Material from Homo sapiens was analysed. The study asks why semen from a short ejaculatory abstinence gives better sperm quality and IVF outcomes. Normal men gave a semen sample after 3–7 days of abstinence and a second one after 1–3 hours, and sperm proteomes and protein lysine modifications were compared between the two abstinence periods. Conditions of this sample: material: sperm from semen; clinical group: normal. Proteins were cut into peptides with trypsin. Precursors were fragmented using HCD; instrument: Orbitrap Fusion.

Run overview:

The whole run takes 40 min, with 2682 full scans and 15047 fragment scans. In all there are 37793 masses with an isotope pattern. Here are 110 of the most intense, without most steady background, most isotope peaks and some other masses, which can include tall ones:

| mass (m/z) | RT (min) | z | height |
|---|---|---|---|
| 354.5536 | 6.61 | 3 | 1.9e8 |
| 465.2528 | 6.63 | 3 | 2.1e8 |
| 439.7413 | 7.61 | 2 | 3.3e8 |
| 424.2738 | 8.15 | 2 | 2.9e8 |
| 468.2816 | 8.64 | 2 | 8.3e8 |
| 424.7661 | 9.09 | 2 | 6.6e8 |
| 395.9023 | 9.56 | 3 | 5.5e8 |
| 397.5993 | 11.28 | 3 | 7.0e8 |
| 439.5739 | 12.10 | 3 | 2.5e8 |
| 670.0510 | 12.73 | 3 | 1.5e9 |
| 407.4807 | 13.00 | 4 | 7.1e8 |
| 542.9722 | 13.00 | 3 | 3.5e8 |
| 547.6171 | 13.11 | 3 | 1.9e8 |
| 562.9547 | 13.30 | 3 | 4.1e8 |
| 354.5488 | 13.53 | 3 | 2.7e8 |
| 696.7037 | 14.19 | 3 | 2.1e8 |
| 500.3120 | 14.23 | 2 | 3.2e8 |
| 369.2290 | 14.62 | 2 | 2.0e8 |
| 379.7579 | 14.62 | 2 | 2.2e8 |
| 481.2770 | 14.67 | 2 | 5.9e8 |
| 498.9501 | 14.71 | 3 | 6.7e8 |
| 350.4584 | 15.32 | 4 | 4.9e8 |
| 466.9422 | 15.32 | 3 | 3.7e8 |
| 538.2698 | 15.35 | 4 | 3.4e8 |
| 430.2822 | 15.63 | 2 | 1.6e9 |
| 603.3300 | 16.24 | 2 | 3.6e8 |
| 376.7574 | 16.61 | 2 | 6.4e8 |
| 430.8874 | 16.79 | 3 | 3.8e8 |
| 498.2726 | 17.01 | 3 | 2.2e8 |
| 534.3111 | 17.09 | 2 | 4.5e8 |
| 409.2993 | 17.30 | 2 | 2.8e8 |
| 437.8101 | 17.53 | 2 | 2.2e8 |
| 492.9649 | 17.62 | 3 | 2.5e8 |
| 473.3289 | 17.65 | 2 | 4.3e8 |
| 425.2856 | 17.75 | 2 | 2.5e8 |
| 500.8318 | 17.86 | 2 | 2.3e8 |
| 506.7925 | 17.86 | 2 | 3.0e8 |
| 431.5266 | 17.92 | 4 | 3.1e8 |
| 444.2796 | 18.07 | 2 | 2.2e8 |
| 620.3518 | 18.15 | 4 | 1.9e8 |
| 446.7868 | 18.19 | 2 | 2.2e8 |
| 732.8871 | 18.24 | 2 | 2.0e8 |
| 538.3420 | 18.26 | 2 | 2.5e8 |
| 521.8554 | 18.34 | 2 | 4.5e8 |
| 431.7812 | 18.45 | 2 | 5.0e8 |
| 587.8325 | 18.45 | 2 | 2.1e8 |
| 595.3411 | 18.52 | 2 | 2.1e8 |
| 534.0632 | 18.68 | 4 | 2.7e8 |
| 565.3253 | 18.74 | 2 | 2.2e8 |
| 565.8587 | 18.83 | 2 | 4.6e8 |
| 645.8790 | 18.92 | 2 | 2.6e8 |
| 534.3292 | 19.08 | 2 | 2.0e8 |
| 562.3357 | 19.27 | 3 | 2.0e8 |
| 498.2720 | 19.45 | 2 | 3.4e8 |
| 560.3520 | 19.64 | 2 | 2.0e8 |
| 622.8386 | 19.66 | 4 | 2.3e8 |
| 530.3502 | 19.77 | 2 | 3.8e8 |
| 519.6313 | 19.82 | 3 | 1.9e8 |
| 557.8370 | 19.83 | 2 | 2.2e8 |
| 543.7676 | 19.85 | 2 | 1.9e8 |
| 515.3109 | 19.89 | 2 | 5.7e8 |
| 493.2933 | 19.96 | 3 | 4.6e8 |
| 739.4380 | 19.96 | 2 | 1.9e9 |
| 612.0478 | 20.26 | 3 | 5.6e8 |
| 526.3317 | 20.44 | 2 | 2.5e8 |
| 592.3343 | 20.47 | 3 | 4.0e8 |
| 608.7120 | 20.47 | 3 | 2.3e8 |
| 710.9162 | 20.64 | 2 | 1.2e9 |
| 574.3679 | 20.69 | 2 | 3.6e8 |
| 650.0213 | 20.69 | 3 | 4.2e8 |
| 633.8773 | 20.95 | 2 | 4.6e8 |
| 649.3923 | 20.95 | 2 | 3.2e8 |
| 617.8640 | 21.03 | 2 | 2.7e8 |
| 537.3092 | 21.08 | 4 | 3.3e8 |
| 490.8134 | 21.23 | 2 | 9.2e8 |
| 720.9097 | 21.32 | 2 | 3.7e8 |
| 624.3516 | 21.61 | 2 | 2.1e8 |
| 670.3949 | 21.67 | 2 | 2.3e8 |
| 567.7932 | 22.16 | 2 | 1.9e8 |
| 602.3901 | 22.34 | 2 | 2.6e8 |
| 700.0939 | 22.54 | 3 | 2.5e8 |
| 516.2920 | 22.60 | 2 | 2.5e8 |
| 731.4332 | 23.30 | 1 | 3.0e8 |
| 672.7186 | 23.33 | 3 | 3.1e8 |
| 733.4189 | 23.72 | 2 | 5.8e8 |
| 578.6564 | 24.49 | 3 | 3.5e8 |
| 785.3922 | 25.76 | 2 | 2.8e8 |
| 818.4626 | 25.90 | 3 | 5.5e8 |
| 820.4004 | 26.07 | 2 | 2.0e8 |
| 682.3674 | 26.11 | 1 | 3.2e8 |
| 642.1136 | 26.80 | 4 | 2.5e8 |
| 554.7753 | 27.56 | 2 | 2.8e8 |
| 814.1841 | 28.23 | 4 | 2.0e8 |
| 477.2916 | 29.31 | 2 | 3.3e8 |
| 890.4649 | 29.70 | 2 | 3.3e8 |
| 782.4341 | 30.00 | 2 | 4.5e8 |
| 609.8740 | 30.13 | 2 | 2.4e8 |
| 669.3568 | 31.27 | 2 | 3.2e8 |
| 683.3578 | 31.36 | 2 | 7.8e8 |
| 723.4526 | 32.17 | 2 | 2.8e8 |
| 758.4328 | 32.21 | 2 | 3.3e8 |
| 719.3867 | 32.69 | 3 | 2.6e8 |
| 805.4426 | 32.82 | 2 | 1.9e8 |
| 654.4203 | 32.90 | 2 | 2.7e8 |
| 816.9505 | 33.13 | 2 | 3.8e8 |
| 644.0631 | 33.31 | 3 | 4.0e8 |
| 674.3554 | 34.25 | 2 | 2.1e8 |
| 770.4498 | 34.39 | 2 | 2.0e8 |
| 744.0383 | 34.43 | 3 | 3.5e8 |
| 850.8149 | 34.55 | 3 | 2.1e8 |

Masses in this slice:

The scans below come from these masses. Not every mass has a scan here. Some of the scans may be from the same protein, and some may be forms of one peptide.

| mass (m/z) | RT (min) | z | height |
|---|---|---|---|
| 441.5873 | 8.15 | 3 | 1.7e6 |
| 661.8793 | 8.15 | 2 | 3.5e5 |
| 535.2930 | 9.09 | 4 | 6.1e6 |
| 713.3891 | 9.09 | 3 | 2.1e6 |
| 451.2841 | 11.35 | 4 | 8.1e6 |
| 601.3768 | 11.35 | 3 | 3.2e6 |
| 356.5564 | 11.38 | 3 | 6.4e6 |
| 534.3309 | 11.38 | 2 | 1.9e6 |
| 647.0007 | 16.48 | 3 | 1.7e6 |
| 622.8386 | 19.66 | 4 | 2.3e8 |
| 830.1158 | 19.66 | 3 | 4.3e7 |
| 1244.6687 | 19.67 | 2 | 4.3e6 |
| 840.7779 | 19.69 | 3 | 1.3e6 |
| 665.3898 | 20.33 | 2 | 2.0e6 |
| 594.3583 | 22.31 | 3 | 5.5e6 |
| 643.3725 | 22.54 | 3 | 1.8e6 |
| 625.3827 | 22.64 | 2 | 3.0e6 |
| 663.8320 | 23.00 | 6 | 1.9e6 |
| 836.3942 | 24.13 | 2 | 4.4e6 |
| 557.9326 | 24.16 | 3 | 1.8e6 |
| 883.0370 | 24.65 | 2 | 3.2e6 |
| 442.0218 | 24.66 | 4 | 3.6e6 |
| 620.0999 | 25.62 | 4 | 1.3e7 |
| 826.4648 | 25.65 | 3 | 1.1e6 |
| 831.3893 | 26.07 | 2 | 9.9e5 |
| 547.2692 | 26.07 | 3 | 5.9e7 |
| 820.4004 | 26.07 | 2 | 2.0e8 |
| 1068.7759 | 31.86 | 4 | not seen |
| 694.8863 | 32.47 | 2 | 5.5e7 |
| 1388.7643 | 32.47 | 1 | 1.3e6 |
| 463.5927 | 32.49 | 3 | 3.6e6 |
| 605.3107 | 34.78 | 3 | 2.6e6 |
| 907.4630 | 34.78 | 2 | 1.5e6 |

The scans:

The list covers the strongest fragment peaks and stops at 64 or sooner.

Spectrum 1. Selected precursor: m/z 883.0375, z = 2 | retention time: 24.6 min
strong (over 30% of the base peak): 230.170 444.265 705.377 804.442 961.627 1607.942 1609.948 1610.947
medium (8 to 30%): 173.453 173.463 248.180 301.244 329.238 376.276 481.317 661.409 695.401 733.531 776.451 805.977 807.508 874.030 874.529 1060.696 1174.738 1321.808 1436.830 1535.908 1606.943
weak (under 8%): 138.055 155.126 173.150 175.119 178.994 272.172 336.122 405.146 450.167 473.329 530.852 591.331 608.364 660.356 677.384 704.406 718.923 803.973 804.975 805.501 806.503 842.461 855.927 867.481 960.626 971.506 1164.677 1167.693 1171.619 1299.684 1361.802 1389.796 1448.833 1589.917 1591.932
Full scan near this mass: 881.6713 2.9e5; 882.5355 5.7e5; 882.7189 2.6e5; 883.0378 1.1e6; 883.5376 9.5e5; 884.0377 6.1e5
Top candidate: (+229.16)-VDFNVPMK(+229.16)K(+229.16), probability 99%
Protein: Phosphoglycerate kinase 2 (PGK2, P07205)
Annotated peaks: y1 +K(+229.16) (376.28); y2 +K(+229.16) (733.53); y4 +PM (961.63); y4++ (481.32); y5 +V (1060.70); y5++ (530.85); y6 +N (1174.74); y7 +F (1321.81); y7++ (661.41); y8 +D (1436.83); y8++ (718.92); b1 +(+229.16)-V (329.24); b2 +D (444.27); b3 +F (591.33); b4 +N (705.38); b5 +V (804.44); b8 +PMK(+229.16) (1389.80); b8++ (695.40); a1 (301.24); a4 (677.38); a5 (776.45); a8 (1361.80); precursor-H2O++ (874.03); precursor-NH3++ (874.53); intact tag (230.17)

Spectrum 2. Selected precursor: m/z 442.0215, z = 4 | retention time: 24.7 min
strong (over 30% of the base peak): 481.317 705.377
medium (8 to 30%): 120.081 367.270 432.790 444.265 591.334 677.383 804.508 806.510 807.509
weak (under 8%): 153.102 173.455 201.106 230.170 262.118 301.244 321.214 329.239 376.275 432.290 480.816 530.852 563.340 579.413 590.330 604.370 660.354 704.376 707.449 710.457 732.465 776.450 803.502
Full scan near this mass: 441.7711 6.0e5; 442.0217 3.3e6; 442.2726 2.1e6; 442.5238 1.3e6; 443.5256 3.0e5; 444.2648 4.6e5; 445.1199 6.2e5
The same neutral mass as scan 1, at another charge and at about the same time. Recurring here: scan 1's b1, b2, b3, b4, y1, y4++ and y5++.
Top candidate: (+229.16)-VDFNVPMK(+229.16)K(+229.16), probability 99%
Protein: Phosphoglycerate kinase 2 (PGK2, P07205)
Annotated peaks: y1 +K(+229.16) (376.28); y2++ +K(+229.16) (367.27); y3++ +M (432.79); y4++ +P (481.32); y4+++ (321.21); y5++ +V (530.85); b1 +(+229.16)-V (329.24); b2 +D (444.27); b3 +F (591.33); b4 +N (705.38); a1 (301.24); a3 (563.34); a4 (677.38); FN internal (262.12); imm. F (120.08); intact tag (230.17)

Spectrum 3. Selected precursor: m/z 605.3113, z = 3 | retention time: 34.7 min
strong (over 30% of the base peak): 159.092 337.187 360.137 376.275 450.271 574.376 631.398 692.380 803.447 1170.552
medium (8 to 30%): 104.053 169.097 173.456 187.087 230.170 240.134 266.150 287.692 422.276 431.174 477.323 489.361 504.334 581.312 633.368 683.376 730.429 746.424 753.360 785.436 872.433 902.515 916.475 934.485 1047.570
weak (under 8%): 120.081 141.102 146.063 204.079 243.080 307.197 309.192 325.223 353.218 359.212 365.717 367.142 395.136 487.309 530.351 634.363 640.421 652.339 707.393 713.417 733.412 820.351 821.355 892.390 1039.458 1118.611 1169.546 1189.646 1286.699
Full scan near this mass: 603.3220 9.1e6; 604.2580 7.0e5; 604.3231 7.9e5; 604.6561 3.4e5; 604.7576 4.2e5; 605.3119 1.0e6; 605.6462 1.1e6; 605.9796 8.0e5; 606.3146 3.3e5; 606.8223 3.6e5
Top candidate: (+42.01)-MWAPPAAIMGDGPTK(+229.16), probability 99%
Protein: Actin-like protein 7A (ACTL7A, Q9Y615)
Annotated peaks: y1 +K(+229.16) (376.28); y2 +T (477.32); y3 +P (574.38); y3++ (287.69); y4 +G (631.40); y5 +D (746.42); y6 +G (803.45); y7 +M (934.49); y8 +I (1047.57); y9 +A (1118.61); y10 +A (1189.65); y11 +P (1286.70); y12++ +P (692.38); b2 +(+42.01)-MW (360.14); b3 +A (431.17); y4-H2O++ (307.20); y6-H2O (785.44); y7-H2O (916.48); y12-H2O++ (683.38); a1 (146.06); AP-CO internal (141.10); AP internal (169.10); PAA internal (240.13); APP internal (266.15); APPA internal (337.19); PAAI internal (353.22); PPAAI internal (450.27); PPAAIM internal (581.31); imm. M (104.05); imm. W (159.09); intact tag (230.17)

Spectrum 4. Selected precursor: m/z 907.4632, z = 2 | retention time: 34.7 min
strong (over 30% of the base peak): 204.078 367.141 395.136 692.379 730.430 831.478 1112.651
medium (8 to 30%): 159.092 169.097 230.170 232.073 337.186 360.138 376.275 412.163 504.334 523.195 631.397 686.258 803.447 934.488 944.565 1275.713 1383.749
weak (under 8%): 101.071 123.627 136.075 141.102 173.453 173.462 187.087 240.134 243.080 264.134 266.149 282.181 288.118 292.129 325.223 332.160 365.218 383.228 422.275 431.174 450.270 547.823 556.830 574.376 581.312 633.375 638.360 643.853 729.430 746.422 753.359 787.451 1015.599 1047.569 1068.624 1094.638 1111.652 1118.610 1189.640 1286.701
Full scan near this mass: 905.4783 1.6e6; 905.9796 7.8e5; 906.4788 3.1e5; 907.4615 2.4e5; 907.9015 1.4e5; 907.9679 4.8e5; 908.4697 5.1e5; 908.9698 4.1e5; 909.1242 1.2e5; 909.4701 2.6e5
The same neutral mass as scan 3, in a different charge state and at about the same time. Recurring here: that scan's y5, y6, y7, y8, y9, y10, y11 and y12++.
Top candidate: (+42.01)-MWAPPAAIMGDGPTK(+229.16), probability 99%
Protein: Actin-like protein 7A (ACTL7A, Q9Y615)
Annotated peaks: y1 +K(+229.16) (376.28); y3 +PT (574.38); y4 +G (631.40); y5 +D (746.42); y6 +G (803.45); y7 +M (934.49); y8 +I (1047.57); y9 +A (1118.61); y10 +A (1189.64); y11 +P (1286.70); y11++ (643.85); y12 +P (1383.75); y12++ (692.38); b2 +(+42.01)-MW (360.14); b3 +A (431.17); PAA internal (240.13); APP internal (266.15); APPA internal (337.19); PPAAI internal (450.27); PPAAIM internal (581.31); imm. W (159.09); intact tag (230.17)

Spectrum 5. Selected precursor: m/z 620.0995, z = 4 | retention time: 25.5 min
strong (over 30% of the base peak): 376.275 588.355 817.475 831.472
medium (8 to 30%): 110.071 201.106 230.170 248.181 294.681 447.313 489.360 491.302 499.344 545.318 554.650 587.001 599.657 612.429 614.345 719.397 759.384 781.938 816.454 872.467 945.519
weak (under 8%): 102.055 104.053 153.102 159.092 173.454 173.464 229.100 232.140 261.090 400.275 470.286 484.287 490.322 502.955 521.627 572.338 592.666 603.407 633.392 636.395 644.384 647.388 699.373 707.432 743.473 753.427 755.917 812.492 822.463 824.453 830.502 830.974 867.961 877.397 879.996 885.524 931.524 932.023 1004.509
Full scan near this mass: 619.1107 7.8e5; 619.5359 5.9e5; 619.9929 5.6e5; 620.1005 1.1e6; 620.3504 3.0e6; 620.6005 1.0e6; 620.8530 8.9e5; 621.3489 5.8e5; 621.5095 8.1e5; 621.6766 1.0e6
Top candidate: (+229.16)-AVVLMSHLGRPDGVPMPDK(+229.16), probability 99%
Protein: Phosphoglycerate kinase 2 (PGK2, P07205)
Annotated peaks: y1 +K(+229.16) (376.28); y2 +D (491.30); y3 +P (588.36); y3++ (294.68); y4 +M (719.40); y5 +P (816.45); y11++ (699.37); y12++ +L (755.92); y13++ +H (824.45); y14++ +S (867.96); b2 +(+229.16)-AV (400.28); b3 +V (499.34); b4 +L (612.43); b5 +M (743.47); b6 +S (830.50); b7++ +H (484.29); b10++ +LGR (647.39); b12++ +PD (753.43); b13++ +G (781.94); b13+++ (521.63); b14++ +V (831.47); b14+++ (554.65); b15++ +P (880.00); b15+++ (587.00); b16++ +M (945.52); b6-H2O (812.49); b14-H2O++ (822.46); PM-CO internal (201.11); PM internal (229.10); imm. M (104.05); imm. H (110.07); intact tag (230.17)

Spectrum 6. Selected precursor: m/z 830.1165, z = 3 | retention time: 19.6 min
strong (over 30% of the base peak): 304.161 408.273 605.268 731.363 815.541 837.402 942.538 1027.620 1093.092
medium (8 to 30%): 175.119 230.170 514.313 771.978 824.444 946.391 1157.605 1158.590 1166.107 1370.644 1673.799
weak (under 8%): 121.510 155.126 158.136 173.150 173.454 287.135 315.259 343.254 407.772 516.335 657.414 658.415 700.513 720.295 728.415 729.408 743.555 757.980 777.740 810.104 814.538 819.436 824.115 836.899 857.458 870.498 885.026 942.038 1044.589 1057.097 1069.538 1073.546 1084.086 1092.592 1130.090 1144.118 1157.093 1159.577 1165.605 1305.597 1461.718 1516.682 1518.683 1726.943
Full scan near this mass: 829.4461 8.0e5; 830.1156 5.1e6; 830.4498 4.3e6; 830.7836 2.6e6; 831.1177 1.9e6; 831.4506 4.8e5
Top candidate: (+229.16)-IK(+229.16)DPDASK(+229.16)PEDWDER, probability 99%
Protein: Calreticulin (CALR, P27797)
Annotated peaks: y1 +R (175.12); y2 +E (304.16); y4 +WD (605.27); y5 +D (720.30); y7 +PE (946.39); y10 +ASK(+229.16) (1461.72); y10++ (731.36); y12 +PD (1673.80); y12++ (837.40); y14++ +K(+229.16)D (1073.55); b1 +(+229.16)-I (343.25); b2 +K(+229.16) (700.51); b3 +D (815.54); b3++ (408.27); b5 +PD (1027.62); b5++ (514.31); b8++ +ASK(+229.16) (771.98); b10++ +PE (885.03); b11++ +D (942.54); b13++ +WD (1093.09); b14++ +E (1157.61); y2-NH3 (287.14); b13-H2O++ (1084.09); a1 (315.26); precursor-H2O+++ (824.12); precursor-NH3+++ (824.44); ASK(+229.16) internal (516.34); PDASK(+229.16) internal (728.42); intact tag (230.17)

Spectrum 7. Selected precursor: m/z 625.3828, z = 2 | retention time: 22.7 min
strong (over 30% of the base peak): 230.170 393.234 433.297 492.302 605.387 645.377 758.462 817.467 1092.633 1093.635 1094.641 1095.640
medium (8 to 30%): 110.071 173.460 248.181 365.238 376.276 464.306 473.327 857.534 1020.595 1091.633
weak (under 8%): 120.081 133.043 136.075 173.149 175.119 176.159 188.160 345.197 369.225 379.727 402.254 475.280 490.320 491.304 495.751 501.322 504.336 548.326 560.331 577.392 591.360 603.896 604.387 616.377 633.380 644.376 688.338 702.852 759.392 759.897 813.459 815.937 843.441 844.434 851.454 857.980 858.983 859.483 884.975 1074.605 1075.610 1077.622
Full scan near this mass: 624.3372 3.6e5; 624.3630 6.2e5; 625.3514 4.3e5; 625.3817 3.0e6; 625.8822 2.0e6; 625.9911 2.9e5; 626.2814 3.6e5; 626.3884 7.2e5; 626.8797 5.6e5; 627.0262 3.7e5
Top candidate: (+229.16)-YVLPDGK(+229.16), probability 99%
Protein: Actin-like protein 7A (ACTL7A, Q9Y615)
Annotated peaks: y1 +K(+229.16) (376.28); y2 +G (433.30); y3 +D (548.33); y4 +P (645.38); y5 +L (758.46); y6 +V (857.53); b1 +(+229.16)-Y (393.23); b2 +V (492.30); b3 +L (605.39); b5 +PD (817.47); a1 (365.24); a2 (464.31); a3 (577.39); precursor-H2O++ (616.38); imm. Y (136.08); intact tag (230.17)

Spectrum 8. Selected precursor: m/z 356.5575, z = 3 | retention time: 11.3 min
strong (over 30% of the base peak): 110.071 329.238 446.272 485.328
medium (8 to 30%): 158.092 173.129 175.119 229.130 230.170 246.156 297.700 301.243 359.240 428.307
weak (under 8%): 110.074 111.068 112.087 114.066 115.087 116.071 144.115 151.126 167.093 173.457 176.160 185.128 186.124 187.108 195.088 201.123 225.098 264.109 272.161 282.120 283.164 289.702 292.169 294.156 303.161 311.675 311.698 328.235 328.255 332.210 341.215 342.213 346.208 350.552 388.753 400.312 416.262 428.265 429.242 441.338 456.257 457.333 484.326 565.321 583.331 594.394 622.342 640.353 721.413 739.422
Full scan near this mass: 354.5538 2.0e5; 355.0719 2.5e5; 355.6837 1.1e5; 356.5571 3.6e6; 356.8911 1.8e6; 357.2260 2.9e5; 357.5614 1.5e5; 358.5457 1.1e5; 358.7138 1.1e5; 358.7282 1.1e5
Top candidate: (+229.16)-VVGHSIAR, probability 99%
Protein: Endothelial lipase (LIPG, Q9Y5X9)
Annotated peaks: y1 +R (175.12); y2 +A (246.16); y3 +I (359.24); y4 +S (446.27); y5 +H (583.33); y5++ (292.17); y6 +G (640.35); y7 +V (739.42); b1 +(+229.16)-V (329.24); b2 +V (428.31); b3 +G (485.33); b4++ +H (311.70); y1-NH3 (158.09); y2-NH3 (229.13); y3-NH3 (342.21); y4-H2O (428.27); y4-NH3 (429.24); y5-H2O (565.32); y5-H2O++ (283.16); y6-H2O (622.34); y6-H2O++ (311.68); y7-H2O (721.41); b5-H2O++ (346.21); a1 (301.24); a2 (400.31); a3 (457.33); precursor-H2O+++ (350.55); GH-CO internal (167.09); SI-CO internal (173.13); IA internal (185.13); GH internal (195.09); SI internal (201.12); HS internal (225.10); GHS-H2O internal (264.11); SIA internal (272.16); GHS internal (282.12); VGH internal (294.16); imm. H (110.07); imm. R-NH3 (112.09); intact tag (230.17)

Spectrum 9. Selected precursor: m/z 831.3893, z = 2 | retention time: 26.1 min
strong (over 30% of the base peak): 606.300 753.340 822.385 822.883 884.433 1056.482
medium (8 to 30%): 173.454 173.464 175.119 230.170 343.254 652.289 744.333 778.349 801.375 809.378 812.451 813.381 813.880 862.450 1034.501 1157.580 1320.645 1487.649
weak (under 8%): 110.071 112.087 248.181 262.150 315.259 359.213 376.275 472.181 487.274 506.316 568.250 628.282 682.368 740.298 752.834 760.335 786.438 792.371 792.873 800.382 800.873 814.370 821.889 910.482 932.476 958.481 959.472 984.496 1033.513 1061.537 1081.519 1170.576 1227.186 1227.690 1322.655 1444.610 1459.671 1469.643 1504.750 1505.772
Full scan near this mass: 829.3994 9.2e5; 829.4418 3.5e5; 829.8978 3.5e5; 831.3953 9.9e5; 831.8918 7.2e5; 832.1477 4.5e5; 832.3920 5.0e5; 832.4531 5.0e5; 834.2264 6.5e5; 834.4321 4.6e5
Top candidate: (+229.16)-EQFLDGDGWTSR with a sodium ion in place of a proton (+21.982 Da); the site is not settled, probability 90%
Protein: Calreticulin (CALR, P27797)
Annotated peaks: y1 +R (175.12); y2 +S (262.15); y5 +GWT (606.30); y7 +GD (778.35); y11++ (652.29); b1 +(+229.16)-E (359.21); b2 +Q (487.27); b5 +FLD(+21.98) (884.43); b7 +GD (1056.48); b11 (1487.65); y7-H2O (760.34); b11-H2O (1469.64); a11 (1459.67); precursor-H2O++ (822.39); precursor-NH3++ (822.88); imm. R-NH3 (112.09); intact tag (230.17)

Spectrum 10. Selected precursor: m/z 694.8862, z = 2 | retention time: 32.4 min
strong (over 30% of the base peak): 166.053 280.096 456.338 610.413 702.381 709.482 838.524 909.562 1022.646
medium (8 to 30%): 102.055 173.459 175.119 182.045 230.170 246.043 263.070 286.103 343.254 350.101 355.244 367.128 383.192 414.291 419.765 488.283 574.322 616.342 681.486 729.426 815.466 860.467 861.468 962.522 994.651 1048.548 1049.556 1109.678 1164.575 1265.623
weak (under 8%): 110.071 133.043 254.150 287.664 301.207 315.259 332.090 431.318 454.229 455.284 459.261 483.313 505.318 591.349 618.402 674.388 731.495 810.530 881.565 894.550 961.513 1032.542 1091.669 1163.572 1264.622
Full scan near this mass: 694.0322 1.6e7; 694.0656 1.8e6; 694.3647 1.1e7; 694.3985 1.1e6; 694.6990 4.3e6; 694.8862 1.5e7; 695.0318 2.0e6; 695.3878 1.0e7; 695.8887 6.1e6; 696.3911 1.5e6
Top candidate: (+229.16)-ILPGVEALSNM(+15.99), probability 99%
Protein: Phosphoglycerate kinase 2 (PGK2, P07205)
Annotated peaks: y1 +M(+15.99) (166.05); y2 +N (280.10); y3 +S (367.13); b1 +(+229.16)-I (343.25); b2 +L (456.34); b4 +PG (610.41); b5 +V (709.48); b6 +E (838.52); b7 +A (909.56); b8 +L (1022.65); b9 +S (1109.68); y2-NH3 (263.07); y3-NH3 (350.10); b9-H2O (1091.67); a1 (315.26); a5 (681.49); a6 (810.53); a7 (881.57); a8 (994.65); PGV internal (254.15); PGVE internal (383.19); PGVEA internal (454.23); imm. E (102.06); intact tag (230.17)
Another precursor seems to contribute: (+229.16)-ALC(+57.02)QITDSTMLQAIER, 3+, precursor 693.70. Ions: y1 (175.12); b2 (414.29); y4 (488.28); b3 (574.32); y5 (616.34); b4 (702.38); y6 (729.43); b5 (815.47); y7 (860.47); y8 (961.51); y9 (1048.55); y10 (1163.57); y11 (1264.62)

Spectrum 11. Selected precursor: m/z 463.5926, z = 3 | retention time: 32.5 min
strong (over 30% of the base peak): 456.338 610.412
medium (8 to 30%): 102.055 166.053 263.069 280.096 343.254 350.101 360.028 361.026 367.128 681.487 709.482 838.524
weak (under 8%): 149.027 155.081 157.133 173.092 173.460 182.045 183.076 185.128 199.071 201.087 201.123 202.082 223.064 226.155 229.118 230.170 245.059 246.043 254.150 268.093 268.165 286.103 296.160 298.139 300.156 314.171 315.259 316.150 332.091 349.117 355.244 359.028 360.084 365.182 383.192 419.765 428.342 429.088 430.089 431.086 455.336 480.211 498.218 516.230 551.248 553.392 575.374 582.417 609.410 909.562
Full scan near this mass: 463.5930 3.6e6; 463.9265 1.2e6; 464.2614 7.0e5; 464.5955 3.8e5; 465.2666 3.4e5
Same neutral mass as scan 10, in a different charge state and at about the same time. Recurring here: scan 10's b2, b4, b5, b6, b7, y1, y2 and y3.
Top candidate: (+229.16)-ILPGVEALSNM(+15.99), probability 99%
Protein: Phosphoglycerate kinase 2 (PGK2, P07205)
Annotated peaks: y1 +M(+15.99) (166.05); y2 +N (280.10); y3 +S (367.13); y4 +L (480.21); y5 +A (551.25); b1 +(+229.16)-I (343.25); b2 +L (456.34); b3 +P (553.39); b4 +G (610.41); b5 +V (709.48); b6 +E (838.52); b7 +A (909.56); y2-NH3 (263.07); y3-H2O (349.12); y3-NH3 (350.10); a1 (315.26); a2 (428.34); a4 (582.42); a5 (681.49); PG internal (155.08); AL-CO internal (157.13); EA-CO internal (173.09); EA-H2O internal (183.08); AL internal (185.13); EA internal (201.09); LS internal (201.12); SN internal (202.08); VE internal (229.12); PGV internal (254.15); LPG internal (268.17); EAL-H2O internal (296.16); VEA internal (300.16); EAL internal (314.17); PGVE internal (383.19); imm. E (102.06); intact tag (230.17)

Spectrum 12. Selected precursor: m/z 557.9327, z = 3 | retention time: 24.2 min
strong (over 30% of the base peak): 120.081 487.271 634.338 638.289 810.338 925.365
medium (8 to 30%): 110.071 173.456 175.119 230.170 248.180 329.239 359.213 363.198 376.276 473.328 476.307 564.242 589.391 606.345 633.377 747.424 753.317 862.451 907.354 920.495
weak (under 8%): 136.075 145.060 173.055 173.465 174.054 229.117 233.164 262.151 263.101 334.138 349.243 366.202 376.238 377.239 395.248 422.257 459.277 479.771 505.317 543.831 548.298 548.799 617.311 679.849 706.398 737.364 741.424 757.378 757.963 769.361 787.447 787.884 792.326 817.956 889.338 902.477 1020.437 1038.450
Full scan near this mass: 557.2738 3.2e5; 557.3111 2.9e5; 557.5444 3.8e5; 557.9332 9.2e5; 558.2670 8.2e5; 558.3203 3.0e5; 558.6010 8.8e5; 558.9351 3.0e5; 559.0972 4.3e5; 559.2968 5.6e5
Against scan 9, this peptide measures about 10.01 Da heavier. The peaks in common include scan 9's b1, b2, y1 and y2.
Top candidate: (+229.16)-EQFLDGDGW(+31.99)TSR, probability 90%
Protein: Calreticulin (CALR, P27797)
Annotated peaks: y1 +R (175.12); y2 +S (262.15); y3 +T (363.20); y5 +GW(+31.99) (638.29); y6 +D (753.32); y7 +G (810.34); y8 +D (925.37); y9 +L (1038.45); b1 +(+229.16)-E (359.21); b2 +Q (487.27); b3 +F (634.34); b4 +L (747.42); b5 +D (862.45); y4-NH3 (564.24); y7-H2O (792.33); y8-H2O (907.35); y9-H2O (1020.44); b3-NH3 (617.31); a2 (459.28); a3 (606.35); DG-CO internal (145.06); DG internal (173.06); LD internal (229.12); imm. F (120.08); intact tag (230.17)

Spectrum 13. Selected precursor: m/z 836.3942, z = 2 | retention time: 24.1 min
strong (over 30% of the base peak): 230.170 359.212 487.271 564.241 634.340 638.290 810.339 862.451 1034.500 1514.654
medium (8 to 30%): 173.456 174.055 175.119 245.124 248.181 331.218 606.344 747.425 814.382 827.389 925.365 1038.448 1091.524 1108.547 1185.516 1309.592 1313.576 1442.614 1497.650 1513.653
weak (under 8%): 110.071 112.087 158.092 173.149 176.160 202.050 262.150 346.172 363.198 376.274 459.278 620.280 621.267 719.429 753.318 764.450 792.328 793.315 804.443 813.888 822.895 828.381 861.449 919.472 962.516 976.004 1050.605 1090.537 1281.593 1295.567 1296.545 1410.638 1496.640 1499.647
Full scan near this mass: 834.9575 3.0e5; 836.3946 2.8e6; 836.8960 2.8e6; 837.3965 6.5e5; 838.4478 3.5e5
The same neutral mass as scan 12, at another charge and at about the same time. Recurring here: scan 12's y1, y2, y3, y5, y6, y7, y8 and y9.
Top candidate: (+229.16)-EQFLDGDGW(+31.99)TSR, probability 90%
Protein: Calreticulin (CALR, P27797)
Annotated peaks: y1 +R (175.12); y2 +S (262.15); y3 +T (363.20); y5 +GW(+31.99) (638.29); y6 +D (753.32); y7 +G (810.34); y8 +D (925.37); y9 +L (1038.45); y10 +F (1185.52); y11 +Q (1313.58); b1 +(+229.16)-E (359.21); b2 +Q (487.27); b3 +F (634.34); b4 +L (747.43); b5 +D (862.45); b6 +G (919.47); b7 +D (1034.50); b8 +G (1091.52); b9 +W(+31.99) (1309.59); b10 +T (1410.64); y1-NH3 (158.09); y2-NH3 (245.12); y3-NH3 (346.17); y4-NH3 (564.24); y5-H2O (620.28); y5-NH3 (621.27); y7-H2O (792.33); y7-NH3 (793.32); y11-H2O (1295.57); y11-NH3 (1296.55); a1 (331.22); a2 (459.28); a3 (606.34); a4 (719.43); a9 (1281.59); precursor-H2O++ (827.39); imm. R-NH3 (112.09); intact tag (230.17)

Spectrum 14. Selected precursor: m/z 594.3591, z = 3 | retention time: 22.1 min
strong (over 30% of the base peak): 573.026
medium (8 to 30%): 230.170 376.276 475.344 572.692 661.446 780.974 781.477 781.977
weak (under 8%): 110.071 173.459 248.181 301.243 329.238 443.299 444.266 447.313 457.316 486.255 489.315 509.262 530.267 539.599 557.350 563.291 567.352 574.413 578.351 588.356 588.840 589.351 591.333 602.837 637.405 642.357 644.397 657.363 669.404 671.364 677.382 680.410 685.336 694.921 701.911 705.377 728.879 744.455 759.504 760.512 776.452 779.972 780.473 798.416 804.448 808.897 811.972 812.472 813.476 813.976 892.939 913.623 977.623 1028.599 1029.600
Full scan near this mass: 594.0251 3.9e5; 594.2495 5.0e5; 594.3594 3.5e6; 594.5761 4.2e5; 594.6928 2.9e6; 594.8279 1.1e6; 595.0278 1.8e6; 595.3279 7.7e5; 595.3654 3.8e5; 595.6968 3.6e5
Relative to scan 1, the neutral mass is about 16.00 Da heavier. The peaks in common include that scan's b1, b2, b3, b4, b5 and y1. Moved by the same mass, divided by the ion's charge: scan 1's y4 to 977.62, y4++ to 489.32, y7++ to 669.40.
Top candidate: (+229.16)-VDFNVPM(+15.99)K(+229.16)K(+229.16), probability 90%
Protein: Phosphoglycerate kinase 2 (PGK2, P07205)
Annotated peaks: y1 +K(+229.16) (376.28); y4 +PM(+15.99)K(+229.16) (977.62); y4++ (489.32); y7++ +FNV (669.40); b1 +(+229.16)-V (329.24); b2 +D (444.27); b3 +F (591.33); b4 +N (705.38); b5 +V (804.45); y4-CH4SO (913.62); y4-CH4SO++ (457.32); y7-CH4SO++ (637.41); a1 (301.24); a4 (677.38); a5 (776.45); precursor-CH4SO+++ (573.03); precursor-H2O+++ (588.36); intact tag (230.17)

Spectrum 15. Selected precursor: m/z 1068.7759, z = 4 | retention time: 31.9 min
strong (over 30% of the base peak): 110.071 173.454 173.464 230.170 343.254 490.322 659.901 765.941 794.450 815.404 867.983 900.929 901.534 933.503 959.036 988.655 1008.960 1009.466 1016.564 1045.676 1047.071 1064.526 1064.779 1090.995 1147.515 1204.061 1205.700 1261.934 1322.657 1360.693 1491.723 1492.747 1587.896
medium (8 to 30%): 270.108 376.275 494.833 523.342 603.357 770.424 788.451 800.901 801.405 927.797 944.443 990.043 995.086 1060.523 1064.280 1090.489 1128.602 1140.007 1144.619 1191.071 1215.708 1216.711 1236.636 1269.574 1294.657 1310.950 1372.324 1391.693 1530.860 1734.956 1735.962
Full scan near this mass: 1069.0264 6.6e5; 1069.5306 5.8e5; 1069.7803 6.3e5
Top candidate: (+229.16)-LFPNSLDQTDMHGDSEYNIMFGPDIC(+57.02)GPGTK(+229.16)K(+229.16), probability 90%
Protein: Calreticulin (CALR, P27797)
Annotated peaks: y1 +K(+229.16) (376.28); y5 (988.66); y5++ (494.83); y6 +G (1045.68); y6++ (523.34); y7 +C(+57.02) (1205.70); y7++ (603.36); y8++ +I (659.90); y10 +PD (1530.86); y10++ (765.94); y11 +G (1587.90); y11++ (794.45); y12 +F (1734.96); y12++ (867.98); y13++ +M (933.50); y14++ +I (990.04); y15++ +N (1047.07); y16++ +Y (1128.60); y18++ +SE (1236.64); y20++ +GD (1322.66); y21+++ +H (927.80); b1 +(+229.16)-L (343.25); b2 +F (490.32); b5 +PNS (788.45); b6 +L (901.53); b7 +D (1016.56); b8 +Q (1144.62); b10 +TD (1360.69); b11 +M (1491.72); b14++ +HGD (900.93); b15++ +S (944.44); b16++ +E (1008.96); b17++ +Y (1090.49); b18++ +N (1147.52); b19++ +I (1204.06); b20++ +M (1269.57); precursor-H2O++++ (1064.28); precursor-NH3++++ (1064.53); GPD internal (270.11); imm. H (110.07); intact tag (230.17); b16++ isotope (1009.47); precursor-NH3++++ isotope (1064.78); b17++ isotope (1091.00); y12 isotope (1735.96)

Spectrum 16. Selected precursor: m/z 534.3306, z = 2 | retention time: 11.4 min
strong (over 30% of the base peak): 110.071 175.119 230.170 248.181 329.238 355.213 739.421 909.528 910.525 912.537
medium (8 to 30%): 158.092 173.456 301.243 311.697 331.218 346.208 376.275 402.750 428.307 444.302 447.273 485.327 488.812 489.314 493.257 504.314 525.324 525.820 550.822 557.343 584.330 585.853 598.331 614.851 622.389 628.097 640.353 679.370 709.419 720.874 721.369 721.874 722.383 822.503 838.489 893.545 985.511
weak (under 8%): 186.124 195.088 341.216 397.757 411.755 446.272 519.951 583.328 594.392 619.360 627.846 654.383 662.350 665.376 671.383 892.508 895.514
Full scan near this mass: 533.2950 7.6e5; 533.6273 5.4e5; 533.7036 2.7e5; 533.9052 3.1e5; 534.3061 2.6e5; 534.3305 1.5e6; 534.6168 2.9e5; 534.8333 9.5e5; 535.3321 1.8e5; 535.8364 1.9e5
Same neutral mass as scan 8, at another charge and at about the same time. The peaks in common include scan 8's b2, b3, b4++, y1, y4, y5, y6 and y7.
Top candidate: (+229.16)-VVGHSIAR, probability 99%
Protein: Endothelial lipase (LIPG, Q9Y5X9)
Annotated peaks: y1 +R (175.12); y4 +SIA (446.27); y5 +H (583.33); y6 +G (640.35); y7 +V (739.42); b1 +(+229.16)-V (329.24); b2 +V (428.31); b3 +G (485.33); b4 +H (622.39); b4++ (311.70); b5 +S (709.42); b5++ (355.21); b6 +I (822.50); b6++ (411.76); b7 +A (893.55); b7++ (447.27); y1-NH3 (158.09); b5-H2O++ (346.21); b6-H2O++ (402.75); a1 (301.24); a4 (594.39); precursor-H2O++ (525.32); precursor-NH3++ (525.82); GH internal (195.09); imm. H (110.07); intact tag (230.17)

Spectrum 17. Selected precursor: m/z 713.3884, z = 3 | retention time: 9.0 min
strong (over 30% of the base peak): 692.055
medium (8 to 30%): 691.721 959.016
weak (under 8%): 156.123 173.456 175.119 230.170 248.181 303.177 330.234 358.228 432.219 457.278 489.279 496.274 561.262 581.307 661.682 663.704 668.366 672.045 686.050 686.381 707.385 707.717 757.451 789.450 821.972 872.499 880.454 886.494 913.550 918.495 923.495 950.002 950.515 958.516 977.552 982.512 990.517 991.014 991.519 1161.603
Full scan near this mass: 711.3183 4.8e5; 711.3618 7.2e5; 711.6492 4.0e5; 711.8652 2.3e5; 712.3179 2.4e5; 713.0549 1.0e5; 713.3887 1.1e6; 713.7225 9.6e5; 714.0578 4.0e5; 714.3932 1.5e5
Top candidate: (+229.16)-QM(+15.99)K(+229.16)DK(+229.16)QDEEQR, probability 99%
Protein: Calreticulin (CALR, P27797)
Annotated peaks: y1 +R (175.12); y2 +Q (303.18); y3 +E (432.22); y4 +E (561.26); y7 +K(+229.16)QD (1161.60); y7++ (581.31); b1 +(+229.16)-Q (358.23); b4 +M(+15.99)K(+229.16)D (977.55); b4++ (489.28); b7++ +K(+229.16)QD (789.45); b9++ +EE (918.50); b10++ +Q (982.51); b4-CH4SO (913.55); a1 (330.23); precursor-CH4SO+++ (692.06); precursor-H2O+++ (707.39); precursor-NH3+++ (707.72); intact tag (230.17)

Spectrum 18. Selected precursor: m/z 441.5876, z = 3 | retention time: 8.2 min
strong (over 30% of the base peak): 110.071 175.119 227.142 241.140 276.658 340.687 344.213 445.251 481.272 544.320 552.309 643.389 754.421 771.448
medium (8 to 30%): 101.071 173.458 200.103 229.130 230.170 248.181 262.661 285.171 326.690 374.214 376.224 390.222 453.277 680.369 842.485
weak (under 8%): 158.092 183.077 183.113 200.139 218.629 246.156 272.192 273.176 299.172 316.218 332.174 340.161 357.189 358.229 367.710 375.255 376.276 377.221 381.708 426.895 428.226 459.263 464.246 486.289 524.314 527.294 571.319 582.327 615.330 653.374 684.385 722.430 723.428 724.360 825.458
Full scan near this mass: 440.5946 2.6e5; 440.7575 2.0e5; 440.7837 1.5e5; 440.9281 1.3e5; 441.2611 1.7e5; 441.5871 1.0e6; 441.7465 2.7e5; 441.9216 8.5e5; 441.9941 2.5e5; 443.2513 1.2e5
Top candidate: (+229.16)-NHAQVVAQAR, probability 99%
Protein: Phosphoglycerate kinase 2 (PGK2, P07205)
Annotated peaks: y1 +R (175.12); y2 +A (246.16); y3 +Q (374.21); y4 +A (445.25); y5 +V (544.32); y6 +V (643.39); y7 +Q (771.45); y8 +A (842.49); b1 +(+229.16)-N (344.21); b2 +H (481.27); b2++ (241.14); b3 +A (552.31); b3++ (276.66); b4 +Q (680.37); b4++ (340.69); b5++ +V (390.22); y1-NH3 (158.09); y2-NH3 (229.13); y3-NH3 (357.19); y4-NH3 (428.23); y5-NH3 (527.29); y7-NH3 (754.42); y8-NH3 (825.46); b2-NH3 (464.25); b4-NH3++ (332.17); b5-NH3++ (381.71); a1 (316.22); a2 (453.28); a3 (524.31); AQ internal (200.10); AQV internal (299.17); imm. Q (101.07); imm. H (110.07); intact tag (230.17)

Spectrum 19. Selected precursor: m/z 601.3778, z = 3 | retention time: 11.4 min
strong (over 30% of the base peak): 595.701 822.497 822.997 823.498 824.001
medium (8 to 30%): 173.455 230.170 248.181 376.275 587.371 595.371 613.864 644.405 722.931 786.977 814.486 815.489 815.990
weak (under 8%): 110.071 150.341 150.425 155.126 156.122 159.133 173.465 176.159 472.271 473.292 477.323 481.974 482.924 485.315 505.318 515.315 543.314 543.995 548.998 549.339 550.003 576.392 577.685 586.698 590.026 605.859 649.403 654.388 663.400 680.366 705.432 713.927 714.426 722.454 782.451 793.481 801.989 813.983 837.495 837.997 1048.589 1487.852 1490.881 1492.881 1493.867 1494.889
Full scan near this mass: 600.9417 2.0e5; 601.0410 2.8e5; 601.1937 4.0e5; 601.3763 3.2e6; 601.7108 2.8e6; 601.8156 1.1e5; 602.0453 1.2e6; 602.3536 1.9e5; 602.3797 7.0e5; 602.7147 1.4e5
Top candidate: (+229.16)-ERPK(+229.16)QEVTK(+229.16), probability 99%
Protein: Actin-like protein 7A (ACTL7A, Q9Y615)
Annotated peaks: y1 +K(+229.16) (376.28); y2 +T (477.32); y3 +V (576.39); y4 +E (705.43); y7++ +PK(+229.16)Q (644.41); y8++ +R (722.45); y8+++ (481.97); b2 +(+229.16)-ER (515.32); b4++ +PK(+229.16) (485.32); b5++ +Q (549.34); b6++ +E (613.86); b7++ +V (663.40); b8++ +T (713.93); y5-H2O (815.49); y6-NH3++ (587.37); b7-H2O++ (654.39); precursor-H2O+++ (595.37); precursor-NH3+++ (595.70); intact tag (230.17); b8++ isotope (714.43)

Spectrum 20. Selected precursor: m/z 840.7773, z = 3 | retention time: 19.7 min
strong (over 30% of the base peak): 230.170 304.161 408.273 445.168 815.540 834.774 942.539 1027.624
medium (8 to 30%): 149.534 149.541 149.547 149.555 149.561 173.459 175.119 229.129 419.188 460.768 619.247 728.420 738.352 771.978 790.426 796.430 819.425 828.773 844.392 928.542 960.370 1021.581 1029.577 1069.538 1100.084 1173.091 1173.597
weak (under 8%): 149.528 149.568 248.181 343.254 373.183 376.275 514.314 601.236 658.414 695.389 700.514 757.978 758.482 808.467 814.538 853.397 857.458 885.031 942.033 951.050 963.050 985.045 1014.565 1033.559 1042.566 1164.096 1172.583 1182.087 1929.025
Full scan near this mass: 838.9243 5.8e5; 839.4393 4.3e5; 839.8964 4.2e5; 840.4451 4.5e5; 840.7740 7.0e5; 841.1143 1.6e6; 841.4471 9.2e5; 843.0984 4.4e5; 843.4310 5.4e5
Against scan 6, the neutral mass is about 31.98 Da heavier. Shared peaks include scan 6's b3++, b5, b5++, b8++, b10++, b11++, y1 and y2. Moved by the same mass, divided by the ion's charge: that scan's b14++ to 1173.60, y12++ to 853.40.
Top candidate: (+229.16)-IK(+229.16)DPDASK(+229.16)PEDW(+31.99)DER, probability 90%
Protein: Calreticulin (CALR, P27797)
Annotated peaks: y1 +R (175.12); y2 +E (304.16); y3 +D (419.19); y12++ (853.40); b1 +(+229.16)-I (343.25); b2 +K(+229.16) (700.51); b3 +D (815.54); b3++ (408.27); b5 +PD (1027.62); b5++ (514.31); b8++ +ASK(+229.16) (771.98); b10++ +PE (885.03); b11++ +D (942.54); b14++ +W(+31.99)DE (1173.60); y4-H2O (619.25); y7-H2O (960.37); y10-H2O++ (738.35); y12-H2O++ (844.39); b12-H2O++ (1042.57); b13-H2O++ (1100.08); precursor-H2O+++ (834.77); intact tag (230.17)

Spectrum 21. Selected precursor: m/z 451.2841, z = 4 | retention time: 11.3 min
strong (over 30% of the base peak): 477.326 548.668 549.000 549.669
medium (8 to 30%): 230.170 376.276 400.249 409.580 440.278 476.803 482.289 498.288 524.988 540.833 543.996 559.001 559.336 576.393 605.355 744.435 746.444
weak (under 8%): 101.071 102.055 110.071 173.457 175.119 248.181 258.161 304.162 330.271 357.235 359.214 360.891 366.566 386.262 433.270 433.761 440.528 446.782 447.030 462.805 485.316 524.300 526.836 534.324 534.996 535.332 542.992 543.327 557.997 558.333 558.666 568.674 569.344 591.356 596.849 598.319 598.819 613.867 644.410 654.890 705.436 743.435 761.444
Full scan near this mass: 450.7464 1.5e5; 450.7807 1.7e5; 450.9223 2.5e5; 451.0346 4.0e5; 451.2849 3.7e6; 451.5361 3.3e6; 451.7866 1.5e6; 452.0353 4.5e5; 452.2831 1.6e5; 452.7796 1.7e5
The same neutral mass as scan 19, in a different charge state and at about the same time. Recurring here: scan 19's b4++, b6++, y1, y2, y3, y4 and y7++.
Top candidate: (+229.16)-ERPK(+229.16)QEVTK(+229.16), probability 99%
Protein: Actin-like protein 7A (ACTL7A, Q9Y615)
Annotated peaks: y1 +K(+229.16) (376.28); y2 +T (477.33); y3 +V (576.39); y4 +E (705.44); y7++ +PK(+229.16)Q (644.41); b1 +(+229.16)-E (359.21); b2++ +R (258.16); b4++ +PK(+229.16) (485.32); b5+++ +Q (366.57); b6++ +E (613.87); b6+++ (409.58); b2-NH3 (498.29); b4-NH3++ (476.80); b5-NH3++ (540.83); b6-NH3++ (605.36); b7-NH3++ (654.89); precursor-H2O++++ (446.78); precursor-NH3++++ (447.03); imm. Q (101.07); imm. E (102.06); intact tag (230.17)

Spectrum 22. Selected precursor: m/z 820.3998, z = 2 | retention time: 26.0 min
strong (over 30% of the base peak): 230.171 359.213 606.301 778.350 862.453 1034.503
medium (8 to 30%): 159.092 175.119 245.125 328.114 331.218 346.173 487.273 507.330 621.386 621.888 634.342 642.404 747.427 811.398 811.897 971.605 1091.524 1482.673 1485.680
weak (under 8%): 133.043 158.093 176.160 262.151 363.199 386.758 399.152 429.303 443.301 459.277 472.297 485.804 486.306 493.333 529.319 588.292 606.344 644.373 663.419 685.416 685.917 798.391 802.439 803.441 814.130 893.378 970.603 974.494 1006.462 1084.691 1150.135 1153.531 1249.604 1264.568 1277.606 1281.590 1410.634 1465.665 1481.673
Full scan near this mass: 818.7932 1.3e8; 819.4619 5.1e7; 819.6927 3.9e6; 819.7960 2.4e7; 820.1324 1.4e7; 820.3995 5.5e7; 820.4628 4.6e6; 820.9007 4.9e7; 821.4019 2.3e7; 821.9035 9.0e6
Against scan 9, this peptide measures about 21.98 Da lighter. Recurring here: that scan's b1, b2, y1, y2, y5 and y7. Shifted by that mass: that scan's b5 to 862.45, b7 to 1034.50.
Top candidate: (+229.16)-EQFLDGDGWTSR, probability 99%
Protein: Calreticulin (CALR, P27797)
Annotated peaks: y1 +R (175.12); y2 +S (262.15); y3 +T (363.20); y5 +GW (606.30); y7 +GD (778.35); y8 +D (893.38); y9 +L (1006.46); y10 +F (1153.53); y11 +Q (1281.59); b1 +(+229.16)-E (359.21); b2 +Q (487.27); b3 +F (634.34); b4 +L (747.43); b5 +D (862.45); b7 +GD (1034.50); b8 +G (1091.52); b9 +W (1277.61); y1-NH3 (158.09); y2-NH3 (245.13); y3-NH3 (346.17); y5-H2O (588.29); y11-NH3 (1264.57); a1 (331.22); a2 (459.28); a3 (606.34); a9 (1249.60); precursor-H2O++ (811.40); imm. W (159.09); intact tag (230.17); precursor-H2O++ isotope (811.90)

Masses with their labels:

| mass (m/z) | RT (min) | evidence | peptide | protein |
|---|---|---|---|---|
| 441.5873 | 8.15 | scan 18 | (+229.16)-NHAQVVAQAR | PGK2 |
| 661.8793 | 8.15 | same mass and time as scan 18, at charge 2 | (+229.16)-NHAQVVAQAR | PGK2 |
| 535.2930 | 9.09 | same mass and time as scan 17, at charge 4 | (+229.16)-QM(+15.99)K(+229.16)DK(+229.16)QDEEQR | CALR |
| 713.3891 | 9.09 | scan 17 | (+229.16)-QM(+15.99)K(+229.16)DK(+229.16)QDEEQR | CALR |
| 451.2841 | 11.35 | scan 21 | (+229.16)-ERPK(+229.16)QEVTK(+229.16) | ACTL7A |
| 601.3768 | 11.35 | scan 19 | (+229.16)-ERPK(+229.16)QEVTK(+229.16) | ACTL7A |
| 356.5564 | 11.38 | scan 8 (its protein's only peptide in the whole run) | (+229.16)-VVGHSIAR | LIPG (rests on one peptide) |
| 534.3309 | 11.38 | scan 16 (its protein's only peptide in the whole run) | (+229.16)-VVGHSIAR | LIPG (rests on one peptide) |
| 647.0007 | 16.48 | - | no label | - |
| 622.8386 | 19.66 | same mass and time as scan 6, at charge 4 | (+229.16)-IK(+229.16)DPDASK(+229.16)PEDWDER | CALR |
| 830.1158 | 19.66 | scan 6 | (+229.16)-IK(+229.16)DPDASK(+229.16)PEDWDER | CALR |
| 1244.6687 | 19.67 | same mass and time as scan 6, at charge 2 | (+229.16)-IK(+229.16)DPDASK(+229.16)PEDWDER | CALR |
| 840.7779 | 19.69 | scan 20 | (+229.16)-IK(+229.16)DPDASK(+229.16)PEDW(+31.99)DER | CALR |
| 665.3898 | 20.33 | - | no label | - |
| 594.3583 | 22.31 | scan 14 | (+229.16)-VDFNVPM(+15.99)K(+229.16)K(+229.16) | PGK2 |
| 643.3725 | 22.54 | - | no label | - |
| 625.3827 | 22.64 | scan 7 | (+229.16)-YVLPDGK(+229.16) | ACTL7A |
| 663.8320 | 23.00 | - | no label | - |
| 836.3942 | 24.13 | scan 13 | (+229.16)-EQFLDGDGW(+31.99)TSR | CALR |
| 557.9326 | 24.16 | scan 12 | (+229.16)-EQFLDGDGW(+31.99)TSR | CALR |
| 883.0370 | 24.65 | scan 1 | (+229.16)-VDFNVPMK(+229.16)K(+229.16) | PGK2 |
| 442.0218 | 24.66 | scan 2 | (+229.16)-VDFNVPMK(+229.16)K(+229.16) | PGK2 |
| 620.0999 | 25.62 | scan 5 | (+229.16)-AVVLMSHLGRPDGVPMPDK(+229.16) | PGK2 |
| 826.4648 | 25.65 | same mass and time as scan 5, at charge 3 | (+229.16)-AVVLMSHLGRPDGVPMPDK(+229.16) | PGK2 |
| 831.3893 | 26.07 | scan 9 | (+229.16)-EQFLDGDGWTSR plus a sodium ion in place of a proton (+21.982 Da), site not determined | CALR |
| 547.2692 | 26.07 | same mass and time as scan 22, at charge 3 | (+229.16)-EQFLDGDGWTSR | CALR |
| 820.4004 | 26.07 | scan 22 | (+229.16)-EQFLDGDGWTSR | CALR |
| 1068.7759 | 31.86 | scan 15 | (+229.16)-LFPNSLDQTDMHGDSEYNIMFGPDIC(+57.02)GPGTK(+229.16)K(+229.16) | CALR |
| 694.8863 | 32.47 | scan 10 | (+229.16)-ILPGVEALSNM(+15.99) | PGK2 |
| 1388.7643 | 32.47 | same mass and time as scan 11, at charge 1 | (+229.16)-ILPGVEALSNM(+15.99) | PGK2 |
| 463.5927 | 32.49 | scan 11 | (+229.16)-ILPGVEALSNM(+15.99) | PGK2 |
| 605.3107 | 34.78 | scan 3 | (+42.01)-MWAPPAAIMGDGPTK(+229.16) | ACTL7A |
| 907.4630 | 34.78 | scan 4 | (+42.01)-MWAPPAAIMGDGPTK(+229.16) | ACTL7A |

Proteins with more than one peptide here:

- Scans 1, 2, 5, 10, 11, 14 and 18: 4 peptides of Phosphoglycerate kinase 2 (PGK2, P07205). These scans cover residues 23-31, 57-75, 323-332 and 407-417 of its 417 residues.
- Scans 3, 4, 7, 19 and 21: 3 peptides of Actin-like protein 7A (ACTL7A, Q9Y615). These scans cover residues 1-15, 62-70 and 301-307 of its 435 residues.
- Scans 6, 9, 12, 13, 15, 17, 20 and 22: 4 peptides of Calreticulin (CALR, P27797). These scans cover residues 25-36, 112-143, 208-222 and 356-366 of its 417 residues.